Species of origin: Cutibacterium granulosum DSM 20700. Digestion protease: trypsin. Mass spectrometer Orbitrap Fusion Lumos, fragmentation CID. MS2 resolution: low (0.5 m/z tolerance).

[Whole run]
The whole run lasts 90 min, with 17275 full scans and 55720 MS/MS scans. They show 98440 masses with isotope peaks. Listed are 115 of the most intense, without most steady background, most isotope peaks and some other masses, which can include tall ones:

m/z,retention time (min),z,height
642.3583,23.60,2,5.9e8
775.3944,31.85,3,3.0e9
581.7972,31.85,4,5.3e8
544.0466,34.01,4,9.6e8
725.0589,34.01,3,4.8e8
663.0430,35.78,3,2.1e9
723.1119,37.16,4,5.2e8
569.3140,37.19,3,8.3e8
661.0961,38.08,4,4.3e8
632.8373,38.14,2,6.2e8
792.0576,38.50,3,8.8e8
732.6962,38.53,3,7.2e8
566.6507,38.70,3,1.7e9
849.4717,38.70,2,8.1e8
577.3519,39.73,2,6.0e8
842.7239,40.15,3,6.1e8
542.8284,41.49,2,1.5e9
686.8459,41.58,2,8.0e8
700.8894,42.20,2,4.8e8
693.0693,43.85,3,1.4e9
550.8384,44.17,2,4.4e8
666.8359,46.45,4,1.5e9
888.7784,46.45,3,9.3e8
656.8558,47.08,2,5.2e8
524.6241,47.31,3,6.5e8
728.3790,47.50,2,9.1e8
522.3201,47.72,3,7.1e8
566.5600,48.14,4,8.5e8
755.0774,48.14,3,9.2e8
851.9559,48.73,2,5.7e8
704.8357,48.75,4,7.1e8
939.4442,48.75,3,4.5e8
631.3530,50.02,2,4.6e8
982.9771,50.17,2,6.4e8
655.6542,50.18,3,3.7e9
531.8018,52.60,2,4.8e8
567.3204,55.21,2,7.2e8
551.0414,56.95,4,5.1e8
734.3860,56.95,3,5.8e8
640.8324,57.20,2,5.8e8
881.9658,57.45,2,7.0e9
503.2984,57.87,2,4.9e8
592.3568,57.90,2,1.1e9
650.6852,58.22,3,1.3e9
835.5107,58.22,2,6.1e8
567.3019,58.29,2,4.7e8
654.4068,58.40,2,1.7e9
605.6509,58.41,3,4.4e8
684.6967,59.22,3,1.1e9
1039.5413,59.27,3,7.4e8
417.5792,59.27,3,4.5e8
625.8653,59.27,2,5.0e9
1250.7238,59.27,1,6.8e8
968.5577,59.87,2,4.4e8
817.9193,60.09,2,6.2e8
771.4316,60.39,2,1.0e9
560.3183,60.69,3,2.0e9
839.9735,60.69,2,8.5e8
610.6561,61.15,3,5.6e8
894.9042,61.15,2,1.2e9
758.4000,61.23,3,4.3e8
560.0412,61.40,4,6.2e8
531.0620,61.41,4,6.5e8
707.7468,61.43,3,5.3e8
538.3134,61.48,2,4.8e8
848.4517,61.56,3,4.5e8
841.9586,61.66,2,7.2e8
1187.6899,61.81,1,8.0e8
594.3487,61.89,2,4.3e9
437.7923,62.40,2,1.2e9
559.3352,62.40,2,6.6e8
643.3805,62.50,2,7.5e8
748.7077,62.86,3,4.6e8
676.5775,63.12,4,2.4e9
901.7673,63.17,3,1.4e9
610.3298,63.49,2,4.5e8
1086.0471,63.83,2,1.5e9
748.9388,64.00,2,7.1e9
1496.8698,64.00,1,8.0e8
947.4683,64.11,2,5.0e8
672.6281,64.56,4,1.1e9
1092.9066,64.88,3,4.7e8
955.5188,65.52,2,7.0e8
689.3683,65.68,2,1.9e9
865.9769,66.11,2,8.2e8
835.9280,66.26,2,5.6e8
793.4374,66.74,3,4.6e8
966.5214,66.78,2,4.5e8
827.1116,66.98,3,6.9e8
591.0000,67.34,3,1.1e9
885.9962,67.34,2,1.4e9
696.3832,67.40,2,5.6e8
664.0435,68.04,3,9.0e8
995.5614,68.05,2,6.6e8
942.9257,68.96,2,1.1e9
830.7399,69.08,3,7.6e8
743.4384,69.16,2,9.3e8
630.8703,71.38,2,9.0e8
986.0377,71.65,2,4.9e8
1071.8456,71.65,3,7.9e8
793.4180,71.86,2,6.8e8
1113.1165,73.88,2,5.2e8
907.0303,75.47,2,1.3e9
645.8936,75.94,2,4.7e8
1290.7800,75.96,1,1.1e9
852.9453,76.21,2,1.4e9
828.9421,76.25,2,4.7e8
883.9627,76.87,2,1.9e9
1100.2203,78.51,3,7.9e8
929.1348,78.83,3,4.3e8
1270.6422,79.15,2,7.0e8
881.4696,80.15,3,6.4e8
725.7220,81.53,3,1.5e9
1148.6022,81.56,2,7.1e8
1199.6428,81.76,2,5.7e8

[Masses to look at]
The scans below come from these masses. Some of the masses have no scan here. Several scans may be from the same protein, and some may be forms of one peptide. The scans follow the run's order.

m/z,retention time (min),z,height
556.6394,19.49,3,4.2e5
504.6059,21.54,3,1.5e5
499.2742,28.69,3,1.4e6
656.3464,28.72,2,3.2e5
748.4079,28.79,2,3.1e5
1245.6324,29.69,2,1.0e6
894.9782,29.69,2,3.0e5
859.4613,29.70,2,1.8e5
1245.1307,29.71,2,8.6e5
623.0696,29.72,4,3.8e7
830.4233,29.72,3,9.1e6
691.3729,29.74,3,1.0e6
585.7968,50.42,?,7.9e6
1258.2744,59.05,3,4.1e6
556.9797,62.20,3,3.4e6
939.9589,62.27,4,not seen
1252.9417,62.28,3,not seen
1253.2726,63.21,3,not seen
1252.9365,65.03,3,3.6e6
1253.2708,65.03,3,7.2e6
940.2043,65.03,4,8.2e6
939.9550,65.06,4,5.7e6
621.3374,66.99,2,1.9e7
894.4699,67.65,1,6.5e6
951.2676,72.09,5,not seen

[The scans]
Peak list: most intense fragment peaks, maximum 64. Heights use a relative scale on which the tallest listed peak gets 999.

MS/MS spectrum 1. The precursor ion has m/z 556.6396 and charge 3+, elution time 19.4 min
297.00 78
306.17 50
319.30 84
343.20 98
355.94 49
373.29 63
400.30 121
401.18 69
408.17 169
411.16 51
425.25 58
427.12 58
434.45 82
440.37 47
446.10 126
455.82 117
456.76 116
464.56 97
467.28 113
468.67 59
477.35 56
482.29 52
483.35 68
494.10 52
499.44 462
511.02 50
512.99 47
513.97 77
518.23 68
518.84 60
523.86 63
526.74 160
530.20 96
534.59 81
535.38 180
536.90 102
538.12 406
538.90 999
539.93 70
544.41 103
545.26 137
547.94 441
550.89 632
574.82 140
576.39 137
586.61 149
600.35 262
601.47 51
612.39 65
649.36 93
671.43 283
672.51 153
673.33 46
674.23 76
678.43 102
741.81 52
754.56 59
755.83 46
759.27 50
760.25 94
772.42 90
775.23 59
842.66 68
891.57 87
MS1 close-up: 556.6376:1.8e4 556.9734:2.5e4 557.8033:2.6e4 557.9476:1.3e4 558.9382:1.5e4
Peak labels:
343.20: y3 +ARP
400.30: y4 +G
600.35: y6 +TV
671.43: y7 +A
772.42: y8 +T
440.37: b4
612.39: b6 +TA
482.29: y5-NH3
576.39: b11-H2O(2+)
499.44: b9(2+) or y5
550.89: precursor-H2O(3+)
601.47: y6+i
672.51: y7+i
Plausible peptides:
* RAIVTAM(ox)HTATVGARP (near certain)

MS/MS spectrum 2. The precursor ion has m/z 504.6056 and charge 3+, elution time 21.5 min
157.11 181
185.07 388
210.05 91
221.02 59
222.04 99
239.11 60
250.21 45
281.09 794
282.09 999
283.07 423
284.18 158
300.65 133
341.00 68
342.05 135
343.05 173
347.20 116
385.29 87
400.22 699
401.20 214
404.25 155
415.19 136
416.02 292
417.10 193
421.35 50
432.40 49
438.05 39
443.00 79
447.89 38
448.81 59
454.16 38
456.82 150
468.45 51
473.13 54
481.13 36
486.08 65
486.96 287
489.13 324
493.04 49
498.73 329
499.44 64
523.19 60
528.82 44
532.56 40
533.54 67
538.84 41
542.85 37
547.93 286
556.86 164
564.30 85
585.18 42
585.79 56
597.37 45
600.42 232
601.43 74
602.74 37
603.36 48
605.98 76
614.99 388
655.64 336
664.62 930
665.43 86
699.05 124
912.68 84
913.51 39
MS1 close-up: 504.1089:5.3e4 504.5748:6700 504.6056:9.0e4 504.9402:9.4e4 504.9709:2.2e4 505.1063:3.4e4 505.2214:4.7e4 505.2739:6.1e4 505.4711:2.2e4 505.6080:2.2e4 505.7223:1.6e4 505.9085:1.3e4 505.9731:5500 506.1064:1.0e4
Against scan 1, this peptide measures about 156.10 Da lighter. Recurring here: scan 1's y3, y4 and y6.
Peak labels:
343.05: y3 +ARP
400.22: y4 +G
250.21: y5(2+) +V
600.42: y6 +T
300.65: y6(2+)
528.82: y10(2+)
564.30: y11(2+) +A
614.99: y12(2+) +T
664.62: y13(2+) +V
185.07: b2 +AI
385.29: b4 +VT
603.36: b6 +AM(ox)
421.35: b8(2+) +HT
456.82: b9(2+) +A
556.86: b11(2+) +TV
699.05: b14(2+) +GAR
547.93: b11-H2O(2+)
157.11: a2
498.73: precursor-H2O(3+)
401.20: y4+i
601.43: y6+i
Plausible peptides:
* AIVTAM(ox)HTATVGARP (near certain)

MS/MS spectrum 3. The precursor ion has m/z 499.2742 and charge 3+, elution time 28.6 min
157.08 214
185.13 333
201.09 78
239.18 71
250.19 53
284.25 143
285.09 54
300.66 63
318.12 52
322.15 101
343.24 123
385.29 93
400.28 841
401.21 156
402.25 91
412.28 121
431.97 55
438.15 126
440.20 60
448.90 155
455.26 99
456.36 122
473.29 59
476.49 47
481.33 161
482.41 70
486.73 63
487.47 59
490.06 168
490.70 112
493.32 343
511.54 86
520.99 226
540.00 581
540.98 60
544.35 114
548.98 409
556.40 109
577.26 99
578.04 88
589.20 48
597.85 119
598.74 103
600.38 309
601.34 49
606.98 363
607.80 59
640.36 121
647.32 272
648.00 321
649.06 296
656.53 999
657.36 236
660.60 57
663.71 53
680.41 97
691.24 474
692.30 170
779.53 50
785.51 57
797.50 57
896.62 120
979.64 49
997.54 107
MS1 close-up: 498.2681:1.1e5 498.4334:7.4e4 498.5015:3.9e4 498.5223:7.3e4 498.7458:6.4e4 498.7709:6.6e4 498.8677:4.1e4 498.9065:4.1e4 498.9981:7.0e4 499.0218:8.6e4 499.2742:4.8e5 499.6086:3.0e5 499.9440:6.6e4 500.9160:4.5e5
Compared with scan 2, this peptide measures about 15.99 Da lighter. The peaks in common include that scan's b2, b4, y3, y4, y5(2+), y6 and y6(2+). Shifted by that mass, divided by the ion's charge: scan 2's b9(2+) to 448.90, b11(2+) to 548.98, b14(2+) to 691.24, y10(2+) to 520.99, y11(2+) to 556.40.
Peak labels:
343.24: y3 +ARP
400.28: y4 +G
250.19: y5(2+) +V
600.38: y6 +T
300.66: y6(2+)
455.26: y9(2+) +HTA
520.99: y10(2+) +M
556.40: y11(2+) +A
606.98: y12(2+) +T
656.53: y13(2+) +V
185.13: b2 +AI
284.25: b3 +V
385.29: b4 +T
456.36: b5 +A
896.62: b9
448.90: b9(2+)
997.54: b10 +T
548.98: b11(2+) +V
577.26: b12(2+) +G
691.24: b14(2+) +AR
481.33: y5-H2O
597.85: y12-H2O(2+)
979.64: b10-H2O
540.00: b11-H2O(2+)
157.08: a2
493.32: precursor-H2O(3+)
401.21: y4+i
482.41: y5-H2O+i
601.34: y6+i
Plausible peptides:
* AIVTAMHTATVGARP (near certain)

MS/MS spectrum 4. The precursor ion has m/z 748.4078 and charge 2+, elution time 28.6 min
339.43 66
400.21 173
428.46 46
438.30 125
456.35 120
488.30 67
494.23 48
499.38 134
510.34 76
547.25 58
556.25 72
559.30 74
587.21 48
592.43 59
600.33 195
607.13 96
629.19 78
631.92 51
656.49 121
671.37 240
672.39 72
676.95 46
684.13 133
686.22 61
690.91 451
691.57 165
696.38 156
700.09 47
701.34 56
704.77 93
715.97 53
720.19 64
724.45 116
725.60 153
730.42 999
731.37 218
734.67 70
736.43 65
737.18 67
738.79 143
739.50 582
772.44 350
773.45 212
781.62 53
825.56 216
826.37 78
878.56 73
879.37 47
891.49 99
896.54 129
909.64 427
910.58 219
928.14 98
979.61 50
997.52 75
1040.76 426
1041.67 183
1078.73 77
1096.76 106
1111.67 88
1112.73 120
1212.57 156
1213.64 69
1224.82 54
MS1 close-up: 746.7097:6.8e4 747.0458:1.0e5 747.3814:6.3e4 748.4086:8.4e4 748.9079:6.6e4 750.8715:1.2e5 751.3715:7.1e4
Same neutral mass as scan 3, in a different charge state and at about the same time. The peaks in common include scan 3's b5, b9, b10, b14(2+), y4, y6, y12(2+) and y13(2+).
Peak labels:
400.21: y4
499.38: y5 +V
600.33: y6 +T
671.37: y7 +A
772.44: y8 +T
909.64: y9 +H
1040.76: y10 +M
1111.67: y11 +A
1212.57: y12 +T
607.13: y12(2+)
656.49: y13(2+) +V
456.35: b5
587.21: b6 +M
724.45: b7 +H
825.56: b8 +T
896.54: b9 +A
997.52: b10 +T
1096.76: b11 +V
1224.82: b13 +GA
690.91: b14(2+) +R
891.49: y9-H2O
438.30: b5-H2O
878.56: b9-H2O
979.61: b10-H2O
1078.73: b11-H2O
428.46: a5
559.30: a6
739.50: precursor-H2O(2+)
672.39: y7+i
773.45: y8+i
826.37: b8+i
879.37: b9-H2O+i
910.58: y9+i
1041.67: y10+i
1213.64: y12+i
Plausible peptides:
* AIVTAMHTATVGARP (near certain)

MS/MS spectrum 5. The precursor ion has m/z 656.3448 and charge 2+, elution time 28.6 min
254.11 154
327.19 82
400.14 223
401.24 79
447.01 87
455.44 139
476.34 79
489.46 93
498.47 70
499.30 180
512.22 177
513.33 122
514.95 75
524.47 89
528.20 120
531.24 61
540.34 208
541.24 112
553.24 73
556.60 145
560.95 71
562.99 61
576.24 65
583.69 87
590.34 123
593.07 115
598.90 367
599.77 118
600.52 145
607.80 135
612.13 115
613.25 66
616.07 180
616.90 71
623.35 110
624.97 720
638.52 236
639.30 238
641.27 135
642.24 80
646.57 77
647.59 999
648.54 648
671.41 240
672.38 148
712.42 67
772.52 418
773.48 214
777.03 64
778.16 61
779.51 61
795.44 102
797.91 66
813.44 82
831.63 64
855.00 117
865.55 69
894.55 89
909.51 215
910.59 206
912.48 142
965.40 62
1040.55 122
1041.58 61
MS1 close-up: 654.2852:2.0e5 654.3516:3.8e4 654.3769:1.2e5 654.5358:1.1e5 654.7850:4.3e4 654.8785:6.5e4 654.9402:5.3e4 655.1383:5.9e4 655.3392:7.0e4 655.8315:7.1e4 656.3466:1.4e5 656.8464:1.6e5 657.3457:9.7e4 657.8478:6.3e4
Against scan 3, this peptide measures about 184.13 Da lighter. The peaks in common include scan 3's y4, y6, y9(2+) and y11(2+). Moved by the same mass, divided by the ion's charge: that scan's b9 to 712.42 (b7 here), b10 to 813.44 (b8 here), b14(2+) to 598.90 (b12(2+) here).
Peak labels:
400.14: y4
499.30: y5 +V
600.52: y6 +T
671.41: y7 +A
772.52: y8 +T
909.51: y9 +H
455.44: y9(2+)
556.60: y11(2+) +AM
540.34: b5
641.27: b6 +T
712.42: b7 +A
813.44: b8 +T
912.48: b9 +V
598.90: b12(2+) +GAR
623.35: b6-H2O
795.44: b8-H2O
894.55: b9-H2O
254.11: b3-H2O or y2-H2O
1040.55: y10 or b11
647.59: precursor-H2O(2+)
401.24: y4+i
773.48: y8+i
Plausible peptides:
* VTAMHTATVGARP (near certain)

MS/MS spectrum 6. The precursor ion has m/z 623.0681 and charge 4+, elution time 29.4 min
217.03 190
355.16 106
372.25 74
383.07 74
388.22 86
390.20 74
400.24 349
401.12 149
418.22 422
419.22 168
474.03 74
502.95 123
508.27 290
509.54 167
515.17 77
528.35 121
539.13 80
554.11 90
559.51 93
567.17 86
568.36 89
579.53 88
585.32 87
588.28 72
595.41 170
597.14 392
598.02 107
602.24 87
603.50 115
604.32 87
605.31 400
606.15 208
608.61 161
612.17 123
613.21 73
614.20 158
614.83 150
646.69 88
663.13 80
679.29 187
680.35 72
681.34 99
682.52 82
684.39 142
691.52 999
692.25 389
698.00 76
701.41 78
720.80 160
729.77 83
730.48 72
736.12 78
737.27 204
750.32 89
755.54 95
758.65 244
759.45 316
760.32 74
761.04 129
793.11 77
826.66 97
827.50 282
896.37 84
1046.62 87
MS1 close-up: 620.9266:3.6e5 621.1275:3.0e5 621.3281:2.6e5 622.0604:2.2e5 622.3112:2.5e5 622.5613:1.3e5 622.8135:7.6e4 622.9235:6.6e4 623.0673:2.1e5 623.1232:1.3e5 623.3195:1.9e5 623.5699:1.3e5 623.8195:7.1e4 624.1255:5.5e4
Peak labels:
390.20: y4
681.34: y7 +PGH
597.14: y19(3+)
691.52: y22(3+) +PSV
758.65: y24(3+) +SN
217.03: b2 +TD
418.22: b4 +SN
515.17: b5 +P
602.24: b6 +S
701.41: b7 +V
608.61: b13(2+)
372.25: y4-H2O
400.24: b4-H2O
729.77: y15(2+) or y23(3+)
419.22: b4+i
Plausible peptides:
* TDSNPSVASGDAIRPAVVAPGHGTGR (very likely)

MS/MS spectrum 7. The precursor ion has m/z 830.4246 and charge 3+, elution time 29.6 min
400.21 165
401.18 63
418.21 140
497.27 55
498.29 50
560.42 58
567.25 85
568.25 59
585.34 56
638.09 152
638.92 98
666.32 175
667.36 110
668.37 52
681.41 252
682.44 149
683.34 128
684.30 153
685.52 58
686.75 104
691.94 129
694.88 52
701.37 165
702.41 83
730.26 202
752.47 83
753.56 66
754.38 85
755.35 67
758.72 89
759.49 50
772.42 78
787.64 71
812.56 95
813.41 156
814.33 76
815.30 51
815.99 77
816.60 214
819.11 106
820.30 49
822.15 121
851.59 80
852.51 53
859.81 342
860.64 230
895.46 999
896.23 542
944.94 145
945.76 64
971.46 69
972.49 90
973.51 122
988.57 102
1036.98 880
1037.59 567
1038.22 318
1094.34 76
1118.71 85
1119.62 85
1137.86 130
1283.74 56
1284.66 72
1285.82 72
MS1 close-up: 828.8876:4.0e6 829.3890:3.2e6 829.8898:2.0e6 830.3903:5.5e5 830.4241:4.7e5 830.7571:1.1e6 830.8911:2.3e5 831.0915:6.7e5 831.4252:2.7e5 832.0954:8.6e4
Same neutral mass as scan 6, at another charge and at about the same time. Recurring here: scan 6's b4, b7, y7 and y24(3+).
Peak labels:
681.41: y7
752.47: y8 +A
851.59: y9 +V
1118.71: y12 +PAV
638.09: y13(2+) +R
730.26: y15(2+) +AI
787.64: y16(2+) +D
815.99: y17(2+) +G
859.81: y18(2+) +S
895.46: y19(2+) +A
1036.98: y22(2+) +PSV
758.72: y24(3+) +SN
418.21: b4
701.37: b7 +PSV
772.42: b8 +A
686.75: b14(2+)
567.25: y6-NH3
400.21: b4-H2O
497.27: b5-H2O
585.34: b6-NH3
684.30: b7-NH3
754.38: b8-H2O
702.41: b7+i
852.51: y9+i
Plausible peptides:
* TDSNPSVASGDAIRPAVVAPGHGTGR (near certain)

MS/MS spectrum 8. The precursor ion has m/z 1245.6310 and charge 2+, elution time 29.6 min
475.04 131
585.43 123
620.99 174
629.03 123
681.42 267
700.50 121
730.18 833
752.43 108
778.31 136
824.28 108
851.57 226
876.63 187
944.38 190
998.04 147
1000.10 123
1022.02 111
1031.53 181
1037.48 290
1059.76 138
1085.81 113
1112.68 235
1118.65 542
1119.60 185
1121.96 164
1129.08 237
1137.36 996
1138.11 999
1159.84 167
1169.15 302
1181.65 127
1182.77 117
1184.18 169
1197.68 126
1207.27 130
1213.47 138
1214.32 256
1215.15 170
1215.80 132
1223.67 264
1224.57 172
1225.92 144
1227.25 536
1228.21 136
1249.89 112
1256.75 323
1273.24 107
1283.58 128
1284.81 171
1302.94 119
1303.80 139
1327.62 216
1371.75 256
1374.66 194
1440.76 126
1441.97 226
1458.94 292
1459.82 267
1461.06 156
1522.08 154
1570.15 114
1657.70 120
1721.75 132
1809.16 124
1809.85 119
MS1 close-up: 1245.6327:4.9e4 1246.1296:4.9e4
Peak labels:
681.42: y7
752.43: y8 +A
851.57: y9 +V
1118.65: y12 +PAV
1458.94: y15 +AIR
730.18: y15(2+)
1137.36: y24(2+)
1031.53: b11
1371.75: b14 +AIR
1256.75: y13-H2O
1197.68: b13-H2O
1119.60: y12+i
1459.82: y15+i
Plausible peptides:
* TDSNPSVASGDAIRPAVVAPGHGTGR with an M+1 precursor (very likely)

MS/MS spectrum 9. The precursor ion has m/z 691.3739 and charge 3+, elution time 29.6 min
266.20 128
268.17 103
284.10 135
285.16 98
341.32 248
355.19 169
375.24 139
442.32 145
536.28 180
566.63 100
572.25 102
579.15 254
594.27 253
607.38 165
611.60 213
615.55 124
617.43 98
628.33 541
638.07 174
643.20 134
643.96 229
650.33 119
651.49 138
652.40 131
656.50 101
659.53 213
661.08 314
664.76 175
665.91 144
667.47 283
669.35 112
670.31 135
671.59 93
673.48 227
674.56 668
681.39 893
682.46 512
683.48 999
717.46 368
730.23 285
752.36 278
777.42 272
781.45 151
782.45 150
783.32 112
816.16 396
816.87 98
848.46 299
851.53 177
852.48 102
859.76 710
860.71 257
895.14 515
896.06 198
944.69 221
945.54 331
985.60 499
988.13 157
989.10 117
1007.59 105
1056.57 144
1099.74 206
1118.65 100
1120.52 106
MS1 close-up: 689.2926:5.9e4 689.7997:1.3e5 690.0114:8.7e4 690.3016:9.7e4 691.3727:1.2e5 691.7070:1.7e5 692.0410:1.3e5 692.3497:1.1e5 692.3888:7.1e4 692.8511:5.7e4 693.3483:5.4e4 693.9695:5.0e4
Against scan 7, the neutral mass is about 417.15 Da lighter. The two peak together, so the shorter may have broken off the longer in the ion source. Shared peaks include that scan's y8, y9, y12, y13(2+), y15(2+), y17(2+), y18(2+) and y19(2+). Moved by the same mass: that scan's b7 to 284.10 (b3 here), b8 to 355.19 (b4 here).
Peak labels:
681.39: y7
752.36: y8 +A
851.53: y9 +V
1118.65: y12 +PAV
638.07: y13(2+) +R
730.23: y15(2+) +AI
816.16: y17(2+) +GD
859.76: y18(2+) +S
895.14: y19(2+) +A
944.69: y20(2+) +V
988.13: y21(2+) +S
284.10: b3 +PSV
355.19: b4 +A
442.32: b5 +S
611.60: b13(2+)
661.08: b14(2+) +V
266.20: b3-H2O
341.32: y7(2+) or y11(3+)
682.46: y7+i
852.48: y9+i
Plausible peptides:
* PSVASGDAIRPAVVAPGHGTGR (near certain)

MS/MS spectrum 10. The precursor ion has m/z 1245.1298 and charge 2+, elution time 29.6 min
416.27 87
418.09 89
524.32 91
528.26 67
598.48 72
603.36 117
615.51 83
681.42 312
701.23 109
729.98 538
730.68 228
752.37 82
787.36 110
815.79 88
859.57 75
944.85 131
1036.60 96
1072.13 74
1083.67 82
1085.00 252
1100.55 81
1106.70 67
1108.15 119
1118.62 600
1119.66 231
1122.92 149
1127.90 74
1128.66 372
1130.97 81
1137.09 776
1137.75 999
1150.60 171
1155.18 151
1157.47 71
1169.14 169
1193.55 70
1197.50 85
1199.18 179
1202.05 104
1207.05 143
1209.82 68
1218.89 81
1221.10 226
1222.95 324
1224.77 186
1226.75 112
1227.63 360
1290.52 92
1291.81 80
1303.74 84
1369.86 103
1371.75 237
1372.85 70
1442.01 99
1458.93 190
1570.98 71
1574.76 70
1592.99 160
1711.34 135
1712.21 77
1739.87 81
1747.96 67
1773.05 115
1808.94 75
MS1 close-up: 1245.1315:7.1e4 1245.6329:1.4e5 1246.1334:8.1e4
Same neutral mass as scan 6, at another charge and at about the same time. The peaks in common include scan 6's b4, b7 and y7.
Peak labels:
681.42: y7
752.37: y8 +A
1118.62: y12
1458.93: y15 +AIR
729.98: y15(2+)
787.36: y16(2+) +D
1036.60: y22(2+)
1137.09: y24(2+) +SN
418.09: b4
701.23: b7 +PSV
1371.75: b14
1808.94: b19
1369.86: y14-H2O
1197.50: b13-H2O
1119.66: y12+i
1372.85: b14+i
Plausible peptides:
* TDSNPSVASGDAIRPAVVAPGHGTGR (very likely)

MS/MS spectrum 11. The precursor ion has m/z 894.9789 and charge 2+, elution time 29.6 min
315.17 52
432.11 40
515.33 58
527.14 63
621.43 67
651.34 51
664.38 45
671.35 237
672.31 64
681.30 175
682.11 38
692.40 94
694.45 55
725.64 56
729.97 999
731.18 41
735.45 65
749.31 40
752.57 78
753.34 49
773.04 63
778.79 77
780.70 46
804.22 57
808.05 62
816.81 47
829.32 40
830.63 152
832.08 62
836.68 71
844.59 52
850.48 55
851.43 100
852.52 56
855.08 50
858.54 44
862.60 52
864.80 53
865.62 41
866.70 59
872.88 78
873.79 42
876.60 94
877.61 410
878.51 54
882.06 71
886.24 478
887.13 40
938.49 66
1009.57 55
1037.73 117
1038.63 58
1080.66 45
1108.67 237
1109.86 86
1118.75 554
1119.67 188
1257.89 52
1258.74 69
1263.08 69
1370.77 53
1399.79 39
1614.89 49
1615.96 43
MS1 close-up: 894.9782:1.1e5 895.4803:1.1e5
Against scan 9, the neutral mass is about 283.16 Da lighter. Shared peaks include scan 9's y7, y8, y9, y12 and y15(2+).
Peak labels:
527.14: y5
681.30: y7 +PG
752.57: y8 +A
851.43: y9 +V
1118.75: y12 +PAV
694.45: y14(2+) +IR
729.97: y15(2+) +A
515.33: b6
671.35: b7 +R
938.49: b10 +PAV
1037.73: b11 +V
1108.67: b12 +A
1399.79: b15 +PGH
1614.89: b18 +GTG
315.17: y3-H2O
664.38: y7-NH3
735.45: y8-NH3
1370.77: y14-NH3
1080.66: a12
886.24: precursor-H2O(2+)
672.31: b7+i
682.11: y7+i
852.52: y9+i
1038.63: b11+i
1109.86: b12+i
1119.67: y12+i
1615.96: b18+i
Plausible peptides:
* ASGDAIRPAVVAPGHGTGR (near certain)

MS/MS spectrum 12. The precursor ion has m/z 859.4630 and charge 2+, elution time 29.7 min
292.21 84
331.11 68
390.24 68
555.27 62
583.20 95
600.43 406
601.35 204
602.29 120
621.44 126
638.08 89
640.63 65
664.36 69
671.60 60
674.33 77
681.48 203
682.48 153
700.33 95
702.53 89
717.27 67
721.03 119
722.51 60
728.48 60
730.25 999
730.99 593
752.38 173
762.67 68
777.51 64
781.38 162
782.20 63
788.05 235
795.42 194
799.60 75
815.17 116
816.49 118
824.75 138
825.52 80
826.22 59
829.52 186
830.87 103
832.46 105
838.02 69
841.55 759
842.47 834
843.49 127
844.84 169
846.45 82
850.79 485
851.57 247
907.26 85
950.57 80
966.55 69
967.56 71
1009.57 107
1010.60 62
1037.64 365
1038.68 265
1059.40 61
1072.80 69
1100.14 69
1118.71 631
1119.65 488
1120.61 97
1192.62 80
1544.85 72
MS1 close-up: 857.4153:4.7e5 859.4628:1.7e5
Relative to scan 11, this peptide measures about 71.03 Da lighter. The two peak together, so the shorter may have broken off the longer in the ion source. Recurring here: scan 11's y7, y8, y9, y12 and y15(2+). Shifted by that mass: that scan's b7 to 600.43 (b6 here), b11 to 966.55 (b10 here), b12 to 1037.64 (b11 here).
Peak labels:
390.24: y4
681.48: y7 +PGH
752.38: y8 +A
851.57: y9 +V
950.57: y10 +V
1118.71: y12 +PA
638.08: y13(2+) +R
730.25: y15(2+) +AI
331.11: b4
600.43: b6 +IR
966.55: b10
1037.64: b11 +A
664.36: y7-NH3
721.03: y15-H2O(2+)
850.79: precursor-H2O(2+)
601.35: b6+i
1038.68: b11+i
1119.65: y12+i
Plausible peptides:
* SGDAIRPAVVAPGHGTGR (near certain)

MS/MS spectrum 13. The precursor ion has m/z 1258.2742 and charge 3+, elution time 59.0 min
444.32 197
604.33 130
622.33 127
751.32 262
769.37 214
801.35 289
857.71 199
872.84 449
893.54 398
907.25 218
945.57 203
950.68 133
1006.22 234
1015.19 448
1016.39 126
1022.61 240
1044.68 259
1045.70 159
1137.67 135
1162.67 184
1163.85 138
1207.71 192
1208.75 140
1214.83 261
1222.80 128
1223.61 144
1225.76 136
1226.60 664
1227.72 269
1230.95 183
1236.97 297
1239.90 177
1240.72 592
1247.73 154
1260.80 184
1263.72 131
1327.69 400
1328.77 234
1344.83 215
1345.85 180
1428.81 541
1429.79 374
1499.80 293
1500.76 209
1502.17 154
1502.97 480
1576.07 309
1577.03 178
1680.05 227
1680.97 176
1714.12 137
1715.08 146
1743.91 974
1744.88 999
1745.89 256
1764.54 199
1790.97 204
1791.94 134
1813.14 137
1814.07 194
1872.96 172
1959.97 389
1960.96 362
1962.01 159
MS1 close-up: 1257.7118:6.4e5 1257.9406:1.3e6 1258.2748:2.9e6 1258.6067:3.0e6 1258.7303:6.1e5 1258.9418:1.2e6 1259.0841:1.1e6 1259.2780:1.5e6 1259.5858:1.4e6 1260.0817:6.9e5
Peak labels:
444.32: y4
893.54: y8
1022.61: y9 +E
1226.60: y11 +GM(ox)
1327.69: y12 +T
1428.81: y13 +T
1499.80: y14 +A
1743.91: y16 +PF
872.84: y16(2+)
1872.96: y17 +E
1959.97: y18 +S
1214.83: y22(2+)
1502.17: y27(2+)
1576.07: y28(2+) +F
622.33: b5
769.37: b6 +F
1207.71: b10
1344.83: b11 +H
857.71: b14(2+) +QQI
1813.14: b15 +V
907.25: b15(2+)
950.68: b16(2+) +S
1015.19: b17(2+) +E
1006.22: b17-H2O(2+)
604.33: b5-H2O or b10(2+)
1208.75: b10+i
1227.72: y11+i
1328.77: y12+i
1345.85: b11+i
1429.79: y13+i
1500.76: y14+i
1744.88: y16+i
1960.96: y18+i
Plausible peptides:
* TLDEYFPNKVHQQIVSEPFATTGM(ox)EGNYDVVAR with an M+1 precursor (long shot)
* TLDEYFPN(deam)KVHQQIVSEPFATTGM(ox)EGNYDVVAR (long shot)
* TLDEYFPNKVHQQ(deam)IVSEPFATTGM(ox)EGNYDVVAR (long shot)
* TLDEYFPNKVHQ(deam)QIVSEPFATTGM(ox)EGNYDVVAR (long shot)

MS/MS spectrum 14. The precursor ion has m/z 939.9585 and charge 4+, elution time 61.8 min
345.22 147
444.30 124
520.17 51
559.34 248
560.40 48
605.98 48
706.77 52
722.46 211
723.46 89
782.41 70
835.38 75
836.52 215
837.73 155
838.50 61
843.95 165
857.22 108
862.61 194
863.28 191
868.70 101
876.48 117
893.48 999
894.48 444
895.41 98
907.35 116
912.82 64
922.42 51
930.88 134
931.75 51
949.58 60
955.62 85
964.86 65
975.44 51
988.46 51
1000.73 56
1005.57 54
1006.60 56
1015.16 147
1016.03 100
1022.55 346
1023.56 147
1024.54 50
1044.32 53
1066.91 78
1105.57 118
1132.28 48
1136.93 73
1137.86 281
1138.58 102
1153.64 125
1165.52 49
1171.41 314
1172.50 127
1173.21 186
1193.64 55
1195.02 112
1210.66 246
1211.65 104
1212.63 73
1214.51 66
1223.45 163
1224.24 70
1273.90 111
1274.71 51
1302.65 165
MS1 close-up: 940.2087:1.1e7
Peak labels:
345.22: y3 +VAR
444.30: y4 +V
559.34: y5 +D
722.46: y6 +Y
836.52: y7 +N
893.48: y8 +G
1022.55: y9 +E
1153.64: y10 +M
1210.66: y11 +G
605.98: y11(2+)
907.35: b15(2+)
1015.16: b17(2+) +SE
1223.45: b21(2+)
1273.90: b22(2+) +T
868.70: b23(3+) +G
876.48: y8-NH3
1005.57: y9-NH3
1193.64: y11-NH3
560.40: y5+i
723.46: y6+i
894.48: y8+i
1023.56: y9+i
1211.65: y11+i
Plausible peptides:
* TLDEYFPNKVHQQIVSEPFATTGMEGNYDVVAR with an M+1 precursor (very likely)

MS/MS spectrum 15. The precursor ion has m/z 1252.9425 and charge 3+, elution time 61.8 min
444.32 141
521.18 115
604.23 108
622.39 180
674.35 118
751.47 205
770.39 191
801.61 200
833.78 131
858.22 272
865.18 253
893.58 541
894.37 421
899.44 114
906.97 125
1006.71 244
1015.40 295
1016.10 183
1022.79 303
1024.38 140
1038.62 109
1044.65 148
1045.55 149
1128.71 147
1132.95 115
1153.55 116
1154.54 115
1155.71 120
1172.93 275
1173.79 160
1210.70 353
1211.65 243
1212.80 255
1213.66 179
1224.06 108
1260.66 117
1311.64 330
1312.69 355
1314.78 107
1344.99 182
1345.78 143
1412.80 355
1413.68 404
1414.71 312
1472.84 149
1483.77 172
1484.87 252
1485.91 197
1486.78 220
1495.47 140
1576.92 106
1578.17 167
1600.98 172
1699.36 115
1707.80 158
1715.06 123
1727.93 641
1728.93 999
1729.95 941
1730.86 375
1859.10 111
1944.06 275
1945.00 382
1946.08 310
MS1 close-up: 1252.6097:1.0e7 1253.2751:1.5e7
Peak labels:
444.32: y4
893.58: y8
1153.55: y10 +ME
1210.70: y11 +G
1311.64: y12 +T
1412.80: y13 +T
1483.77: y14 +A
1727.93: y16 +PF
1944.06: y18 +SE
622.39: b5
801.61: b13(2+)
1715.06: b14 +I
858.22: b14(2+)
1224.06: b21(2+)
751.47: b6-H2O
1128.71: b19-H2O(2+)
1006.71: b17-H2O(2+) or b27-H2O(3+)
1211.65: y11+i
1945.00: y18+i
Plausible peptides:
* TLDEYFPN(deam)KVHQQIVSEPFATTGMEGNYDVVAR (toss-up)
* TLDEYFPNKVHQQIVSEPFATTGMEGNYDVVAR with an M+1 precursor (long shot)

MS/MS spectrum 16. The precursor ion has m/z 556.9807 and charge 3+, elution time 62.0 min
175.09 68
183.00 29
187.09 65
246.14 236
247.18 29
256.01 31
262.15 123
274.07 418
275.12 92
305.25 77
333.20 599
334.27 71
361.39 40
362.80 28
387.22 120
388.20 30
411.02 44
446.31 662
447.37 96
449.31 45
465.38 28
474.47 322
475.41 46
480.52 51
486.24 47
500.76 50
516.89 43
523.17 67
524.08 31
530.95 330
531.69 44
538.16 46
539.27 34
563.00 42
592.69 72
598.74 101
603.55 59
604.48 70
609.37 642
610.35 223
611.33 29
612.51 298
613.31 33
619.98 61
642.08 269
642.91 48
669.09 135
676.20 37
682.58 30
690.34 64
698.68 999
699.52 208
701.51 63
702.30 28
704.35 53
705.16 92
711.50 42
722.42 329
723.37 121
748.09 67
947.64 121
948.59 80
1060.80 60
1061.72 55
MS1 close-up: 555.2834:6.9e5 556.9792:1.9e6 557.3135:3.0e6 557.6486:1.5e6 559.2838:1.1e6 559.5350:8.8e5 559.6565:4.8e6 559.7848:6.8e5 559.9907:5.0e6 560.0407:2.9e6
Peak labels:
175.09: y1 +R
262.15: y2 +S
333.20: y3 +A
446.31: y4 +L
609.37: y5 +Y
305.25: y5(2+)
642.08: y11(2+)
698.68: y12(2+) +L
274.07: b2 +SW
387.22: b3 +L
486.24: b4 +V
530.95: b9(2+)
612.51: b10(2+) +Y
669.09: b11(2+) +L
748.09: b13(2+) +AS
246.14: a2
474.47: y8(2+) or b8(2+)
722.42: y6 or b6
947.64: y8 or b8
388.20: b3+i
447.37: y4+i
610.35: y5+i
Plausible peptides:
* SWLVHVPQLYLASR (near certain)

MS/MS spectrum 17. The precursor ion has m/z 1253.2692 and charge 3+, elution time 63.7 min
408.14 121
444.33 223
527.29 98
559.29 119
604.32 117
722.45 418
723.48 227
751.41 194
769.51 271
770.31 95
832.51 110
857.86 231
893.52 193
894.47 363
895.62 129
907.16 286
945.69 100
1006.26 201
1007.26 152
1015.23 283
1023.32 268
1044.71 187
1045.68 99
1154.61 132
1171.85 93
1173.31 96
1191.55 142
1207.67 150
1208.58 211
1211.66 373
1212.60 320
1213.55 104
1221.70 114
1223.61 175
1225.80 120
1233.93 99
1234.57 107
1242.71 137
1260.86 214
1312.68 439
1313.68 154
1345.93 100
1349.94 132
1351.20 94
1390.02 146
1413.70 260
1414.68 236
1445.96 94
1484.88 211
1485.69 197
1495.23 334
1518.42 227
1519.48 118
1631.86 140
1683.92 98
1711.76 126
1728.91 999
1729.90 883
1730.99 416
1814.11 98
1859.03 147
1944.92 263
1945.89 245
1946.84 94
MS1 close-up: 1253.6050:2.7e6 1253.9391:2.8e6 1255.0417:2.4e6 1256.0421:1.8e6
Peak labels:
444.33: y4
559.29: y5 +D
722.45: y6 +Y
894.47: y8 +GN(deam)
1154.61: y10 +ME
1211.66: y11 +G
1312.68: y12 +T
1413.70: y13 +T
1484.88: y14 +A
1631.86: y15 +F
1728.91: y16 +P
1944.92: y18 +SE
1495.23: y27(2+)
769.51: b6
1208.58: b10
1814.11: b15
1173.31: b20(2+)
1223.61: b21(2+) +T
1171.85: b31(3+)
604.32: b5-H2O
751.41: b6-H2O
1191.55: b10-NH3
723.48: y6+i
770.31: b6+i
895.62: y8+i
1212.60: y11+i
1313.68: y12+i
1414.68: y13+i
1485.69: y14+i
1729.90: y16+i
1945.89: y18+i
Plausible peptides:
* TLDEYFPN(deam)KVHQQIVSEPFATTGMEGN(deam)YDVVAR (toss-up)
* TLDEYFPNKVHQ(deam)QIVSEPFATTGMEGN(deam)YDVVAR (long shot)
* TLDEYFPNKVHQQ(deam)IVSEPFATTGMEGN(deam)YDVVAR (long shot)

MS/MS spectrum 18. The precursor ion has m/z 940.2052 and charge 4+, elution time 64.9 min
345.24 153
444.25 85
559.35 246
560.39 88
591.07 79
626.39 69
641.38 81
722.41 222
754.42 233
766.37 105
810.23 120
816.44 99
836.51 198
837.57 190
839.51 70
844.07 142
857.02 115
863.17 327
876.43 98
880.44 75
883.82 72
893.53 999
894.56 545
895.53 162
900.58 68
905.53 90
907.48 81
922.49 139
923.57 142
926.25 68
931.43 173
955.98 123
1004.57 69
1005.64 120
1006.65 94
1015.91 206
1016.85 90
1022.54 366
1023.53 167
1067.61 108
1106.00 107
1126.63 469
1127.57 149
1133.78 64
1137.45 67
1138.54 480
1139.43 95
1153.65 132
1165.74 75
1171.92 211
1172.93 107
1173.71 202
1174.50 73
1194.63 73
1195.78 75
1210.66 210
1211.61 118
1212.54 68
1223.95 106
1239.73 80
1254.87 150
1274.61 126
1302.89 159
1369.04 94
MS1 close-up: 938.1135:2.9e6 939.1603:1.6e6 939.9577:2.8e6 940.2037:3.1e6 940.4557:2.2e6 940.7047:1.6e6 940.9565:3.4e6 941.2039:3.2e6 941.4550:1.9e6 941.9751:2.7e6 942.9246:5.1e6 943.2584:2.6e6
Peak labels:
345.24: y3 +VAR
444.25: y4 +V
559.35: y5 +D
722.41: y6 +Y
836.51: y7 +N
893.53: y8 +G
1022.54: y9 +E
1153.65: y10 +M
1210.66: y11 +G
883.82: y24(3+)
926.25: y25(3+) +K
907.48: b15(2+)
1223.95: b21(2+)
1302.89: b23(2+) +TG
1138.54: b30(3+)
876.43: y8-NH3
1004.57: y9-H2O
1133.78: y21-H2O(2+)
560.39: y5+i
894.56: y8+i
1023.53: y9+i
1211.61: y11+i
Plausible peptides:
* TLDEYFPN(deam)KVHQQIVSEPFATTGMEGNYDVVAR with an M+1 precursor (toss-up)
* TLDEYFPNKVHQ(deam)QIVSEPFATTGMEGNYDVVAR with an M+1 precursor (long shot)

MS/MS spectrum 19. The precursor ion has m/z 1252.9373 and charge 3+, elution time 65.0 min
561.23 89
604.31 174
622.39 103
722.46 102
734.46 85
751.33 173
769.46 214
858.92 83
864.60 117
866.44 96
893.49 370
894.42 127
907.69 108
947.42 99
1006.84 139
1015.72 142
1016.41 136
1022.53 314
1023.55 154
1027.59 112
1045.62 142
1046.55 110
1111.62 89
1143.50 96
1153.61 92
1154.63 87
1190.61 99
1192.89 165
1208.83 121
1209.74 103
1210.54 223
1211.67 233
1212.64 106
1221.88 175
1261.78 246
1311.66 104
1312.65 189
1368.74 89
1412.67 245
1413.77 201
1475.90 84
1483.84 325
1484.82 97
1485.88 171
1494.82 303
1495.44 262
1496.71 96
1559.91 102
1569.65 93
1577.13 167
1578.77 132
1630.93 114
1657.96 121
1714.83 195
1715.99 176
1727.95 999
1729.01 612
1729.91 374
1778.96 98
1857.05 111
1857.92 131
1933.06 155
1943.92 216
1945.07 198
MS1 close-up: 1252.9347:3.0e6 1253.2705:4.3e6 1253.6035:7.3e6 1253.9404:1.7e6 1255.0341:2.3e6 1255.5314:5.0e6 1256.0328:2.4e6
Peak labels:
722.46: y6
893.49: y8 +GN
1022.53: y9 +E
1153.61: y10 +M
1210.54: y11 +G
1311.66: y12 +T
1412.67: y13 +T
1483.84: y14 +A
1630.93: y15 +F
1727.95: y16 +P
864.60: y16(2+)
1943.92: y18 +SE
1494.82: y27(2+)
1143.50: y30(3+) +EYF
622.39: b5
769.46: b6 +F
866.44: b7 +P
1714.83: b14
907.69: b15(2+) +V
1015.72: b17(2+) +SE
1485.88: y27-H2O(2+)
604.31: b5-H2O
751.33: b6-H2O
1190.61: b10-H2O
894.42: y8+i
1023.55: y9+i
1413.77: y13+i
1484.82: y14+i
1715.99: b14+i
1729.01: y16+i
1945.07: y18+i
Plausible peptides:
* TLDEYFPN(deam)KVHQQIVSEPFATTGMEGNYDVVAR (toss-up)
* TLDEYFPNKVHQ(deam)QIVSEPFATTGMEGNYDVVAR (long shot)
* TLDEYFPNKVHQQ(deam)IVSEPFATTGMEGNYDVVAR (long shot)

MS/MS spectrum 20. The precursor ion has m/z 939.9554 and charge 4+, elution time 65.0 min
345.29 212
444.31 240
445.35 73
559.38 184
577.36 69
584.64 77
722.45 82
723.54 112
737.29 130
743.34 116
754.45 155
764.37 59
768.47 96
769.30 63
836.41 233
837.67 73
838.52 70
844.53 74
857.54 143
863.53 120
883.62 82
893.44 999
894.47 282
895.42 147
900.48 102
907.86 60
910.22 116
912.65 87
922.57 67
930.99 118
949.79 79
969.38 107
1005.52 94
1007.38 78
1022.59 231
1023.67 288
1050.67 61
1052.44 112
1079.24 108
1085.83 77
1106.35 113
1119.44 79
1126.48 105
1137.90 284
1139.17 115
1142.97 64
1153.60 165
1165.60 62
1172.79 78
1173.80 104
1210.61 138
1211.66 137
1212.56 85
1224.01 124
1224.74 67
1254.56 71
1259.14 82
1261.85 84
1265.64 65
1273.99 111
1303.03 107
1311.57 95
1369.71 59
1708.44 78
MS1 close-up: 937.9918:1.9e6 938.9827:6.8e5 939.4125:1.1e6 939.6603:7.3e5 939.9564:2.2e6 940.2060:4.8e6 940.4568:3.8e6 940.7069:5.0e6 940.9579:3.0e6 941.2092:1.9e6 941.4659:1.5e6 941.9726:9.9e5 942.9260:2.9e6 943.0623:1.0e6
Peak labels:
345.29: y3 +VAR
444.31: y4 +V
559.38: y5 +D
722.45: y6 +Y
836.41: y7 +N
893.44: y8 +G
1022.59: y9 +E
1153.60: y10 +M
577.36: y10(2+)
1210.61: y11 +G
1311.57: y12 +T
883.62: y24(3+)
737.29: b12(2+)
1137.90: b19(2+)
1224.01: b21(2+) +AT
1273.99: b22(2+) +T
1303.03: b23(2+) +G
912.65: b24(3+) +M
1005.52: y9-NH3
445.35: y4+i
894.47: y8+i
Plausible peptides:
* TLDEYFPN(deam)KVHQQIVSEPFATTGMEGNYDVVAR (toss-up)
* TLDEYFPNKVHQ(deam)QIVSEPFATTGMEGNYDVVAR (long shot)
* TLDEYFPNKVHQQ(deam)IVSEPFATTGMEGNYDVVAR (long shot)
* TLDEYFPNKVHQQIVSEPFATTGMEGNYDVVAR with an M+1 precursor (long shot)

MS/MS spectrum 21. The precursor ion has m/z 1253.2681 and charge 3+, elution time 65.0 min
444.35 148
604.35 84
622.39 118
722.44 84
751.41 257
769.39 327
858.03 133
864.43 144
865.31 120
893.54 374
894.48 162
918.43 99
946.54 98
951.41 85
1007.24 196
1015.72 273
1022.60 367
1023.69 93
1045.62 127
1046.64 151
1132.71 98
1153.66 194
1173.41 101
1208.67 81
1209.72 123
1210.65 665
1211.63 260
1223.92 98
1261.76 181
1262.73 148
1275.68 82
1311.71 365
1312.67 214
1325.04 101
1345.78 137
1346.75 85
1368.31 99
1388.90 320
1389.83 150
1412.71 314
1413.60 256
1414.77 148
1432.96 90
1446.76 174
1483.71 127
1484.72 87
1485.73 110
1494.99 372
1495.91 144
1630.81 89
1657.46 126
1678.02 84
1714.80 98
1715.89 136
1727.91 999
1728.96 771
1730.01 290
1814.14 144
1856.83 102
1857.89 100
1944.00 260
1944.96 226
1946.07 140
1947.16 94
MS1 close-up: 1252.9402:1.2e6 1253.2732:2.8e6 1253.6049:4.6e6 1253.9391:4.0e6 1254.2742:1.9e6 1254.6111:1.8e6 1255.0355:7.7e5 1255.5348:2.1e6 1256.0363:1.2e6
Peak labels:
444.35: y4
722.44: y6 +YD
893.54: y8 +GN
1022.60: y9 +E
1153.66: y10 +M
1210.65: y11 +G
1311.71: y12 +T
1412.71: y13 +T
1483.71: y14 +A
1630.81: y15 +F
1727.91: y16 +P
864.43: y16(2+)
1856.83: y17 +E
1944.00: y18 +S
1275.68: y23(2+)
1494.99: y27(2+)
1046.64: y28(3+) +F
1714.80: y30(2+) +EY
622.39: b5
769.39: b6 +F
1208.67: b10
1345.78: b11 +H
1715.89: b14 +Q(deam)QI
604.35: b5-H2O
751.41: b6-H2O
1446.76: y26(2+) or a12
894.48: y8+i
1023.69: y9+i
1211.63: y11+i
1312.67: y12+i
1346.75: b11+i
1413.60: y13+i
1484.72: y14+i
1728.96: y16+i
1857.89: y17+i
1944.96: y18+i
Plausible peptides:
* TLDEYFPN(deam)KVHQ(deam)QIVSEPFATTGMEGNYDVVAR (toss-up)
* TLDEYFPN(deam)KVHQQ(deam)IVSEPFATTGMEGNYDVVAR (toss-up)
* TLDEYFPN(deam)KVHQQIVSEPFATTGMEGNYDVVAR with an M+1 precursor (long shot)

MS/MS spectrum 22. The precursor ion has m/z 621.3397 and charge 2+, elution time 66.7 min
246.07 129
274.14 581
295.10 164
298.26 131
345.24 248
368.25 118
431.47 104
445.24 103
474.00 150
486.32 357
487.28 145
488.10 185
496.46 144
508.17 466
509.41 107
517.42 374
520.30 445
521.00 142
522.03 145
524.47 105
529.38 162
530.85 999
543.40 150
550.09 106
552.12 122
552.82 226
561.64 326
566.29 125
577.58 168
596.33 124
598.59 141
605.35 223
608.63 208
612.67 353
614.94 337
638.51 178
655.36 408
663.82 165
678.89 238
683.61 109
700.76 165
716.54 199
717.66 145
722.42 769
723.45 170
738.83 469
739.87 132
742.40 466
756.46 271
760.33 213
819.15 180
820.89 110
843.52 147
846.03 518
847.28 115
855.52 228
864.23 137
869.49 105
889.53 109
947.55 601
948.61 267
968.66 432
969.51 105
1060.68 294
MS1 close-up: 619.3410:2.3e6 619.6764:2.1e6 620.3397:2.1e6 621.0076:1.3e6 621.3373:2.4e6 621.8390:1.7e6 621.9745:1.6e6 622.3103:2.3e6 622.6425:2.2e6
Compared with scan 16, this peptide measures about 427.26 Da lighter. Shared peaks include scan 16's b2, b4 and b9(2+).
Peak labels:
295.10: y2 +LY
520.30: y4 +PQ
756.46: y6 +HV
855.52: y7 +V
968.66: y8 +L
274.14: b2 +SW
486.32: b4 +LV
722.42: b6 +HV
947.55: b8 +PQ
1060.68: b9 +L
530.85: b9(2+)
605.35: b5-H2O
612.67: precursor-H2O(2+)
487.28: b4+i
723.45: b6+i
948.61: b8+i
969.51: y8+i
Plausible peptides:
* SWLVHVPQLY (near certain)

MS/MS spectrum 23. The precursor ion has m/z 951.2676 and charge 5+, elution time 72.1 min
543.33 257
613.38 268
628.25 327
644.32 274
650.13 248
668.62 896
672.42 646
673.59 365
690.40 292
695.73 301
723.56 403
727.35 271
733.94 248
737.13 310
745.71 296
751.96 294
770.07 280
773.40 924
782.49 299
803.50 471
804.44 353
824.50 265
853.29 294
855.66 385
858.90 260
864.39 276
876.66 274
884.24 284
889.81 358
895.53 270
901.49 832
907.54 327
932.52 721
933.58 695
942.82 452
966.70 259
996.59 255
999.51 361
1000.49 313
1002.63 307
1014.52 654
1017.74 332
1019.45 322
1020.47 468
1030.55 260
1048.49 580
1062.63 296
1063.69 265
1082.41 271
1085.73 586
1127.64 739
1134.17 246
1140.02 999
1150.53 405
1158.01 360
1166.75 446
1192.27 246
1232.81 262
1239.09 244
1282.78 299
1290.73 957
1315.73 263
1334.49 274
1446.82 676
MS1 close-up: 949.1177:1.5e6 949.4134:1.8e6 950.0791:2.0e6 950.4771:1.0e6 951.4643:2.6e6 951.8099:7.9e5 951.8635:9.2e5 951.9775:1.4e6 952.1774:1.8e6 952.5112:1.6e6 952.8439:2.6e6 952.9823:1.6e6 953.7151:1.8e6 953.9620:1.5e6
Peak labels: none made
Plausible peptides: unassigned

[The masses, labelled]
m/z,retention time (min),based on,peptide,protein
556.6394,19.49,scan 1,RAIVTAM(ox)HTATVGARP,Polysaccharide pyruvyl transferase domain-containing protein (A0A9X5LU03)
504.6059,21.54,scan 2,AIVTAM(ox)HTATVGARP,Polysaccharide pyruvyl transferase domain-containing protein (A0A9X5LU03)
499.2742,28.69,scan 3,AIVTAMHTATVGARP,Polysaccharide pyruvyl transferase domain-containing protein (A0A9X5LU03)
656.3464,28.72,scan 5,VTAMHTATVGARP,Polysaccharide pyruvyl transferase domain-containing protein (A0A9X5LU03)
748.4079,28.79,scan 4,AIVTAMHTATVGARP,Polysaccharide pyruvyl transferase domain-containing protein (A0A9X5LU03)
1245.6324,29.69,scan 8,TDSNPSVASGDAIRPAVVAPGHGTGR with an M+1 precursor,rpsI
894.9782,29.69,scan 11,ASGDAIRPAVVAPGHGTGR,rpsI
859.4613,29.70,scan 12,SGDAIRPAVVAPGHGTGR,rpsI
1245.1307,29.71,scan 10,TDSNPSVASGDAIRPAVVAPGHGTGR,rpsI
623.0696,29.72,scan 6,TDSNPSVASGDAIRPAVVAPGHGTGR,rpsI
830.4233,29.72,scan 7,TDSNPSVASGDAIRPAVVAPGHGTGR,rpsI
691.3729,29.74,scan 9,PSVASGDAIRPAVVAPGHGTGR,rpsI
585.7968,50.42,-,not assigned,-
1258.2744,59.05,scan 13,TLDEYFPNKVHQQIVSEPFATTGM(ox)EGNYDVVAR with an M+1 precursor (modification uncertain),rpsI
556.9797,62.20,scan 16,SWLVHVPQLYLASR,Polysaccharide pyruvyl transferase domain-containing protein (A0A9X5LU03)
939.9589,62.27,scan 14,TLDEYFPNKVHQQIVSEPFATTGMEGNYDVVAR with an M+1 precursor,rpsI
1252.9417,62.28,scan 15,TLDEYFPN(deam)KVHQQIVSEPFATTGMEGNYDVVAR (only a guess),"rpsI, if the peptide is right"
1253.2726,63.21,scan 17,TLDEYFPN(deam)KVHQQIVSEPFATTGMEGN(deam)YDVVAR (site uncertain),rpsI
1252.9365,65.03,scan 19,TLDEYFPN(deam)KVHQQIVSEPFATTGMEGNYDVVAR (site uncertain),rpsI
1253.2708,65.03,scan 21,TLDEYFPN(deam)KVHQ(deam)QIVSEPFATTGMEGNYDVVAR (only a guess),"rpsI, if the peptide is right"
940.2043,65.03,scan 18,TLDEYFPN(deam)KVHQQIVSEPFATTGMEGNYDVVAR with an M+1 precursor (uncertain),"rpsI, if the peptide is right"
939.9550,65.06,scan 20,TLDEYFPN(deam)KVHQQIVSEPFATTGMEGNYDVVAR (only a guess),"rpsI, if the peptide is right"
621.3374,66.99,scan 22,SWLVHVPQLY,Polysaccharide pyruvyl transferase domain-containing protein (A0A9X5LU03)
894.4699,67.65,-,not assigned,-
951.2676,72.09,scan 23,not assigned,-

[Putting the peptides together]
- Scans 1, 2, 3, 4, 5, 16 and 22: 5 peptides of Polysaccharide pyruvyl transferase domain-containing protein (L860_09280, A0A9X5LU03). These scans cover residues 104-117 and 339-354 of its 354 residues.
- Scans 6, 7, 8, 9, 10, 11, 12, 13, 14, 17 and 19: 5 peptides of Small ribosomal subunit protein uS9 (rpsI, A0A9X5LV10). These scans cover residues 27-52 and 75-107 of its 172 residues. Scans 15, 18, 20 and 21 may belong here too.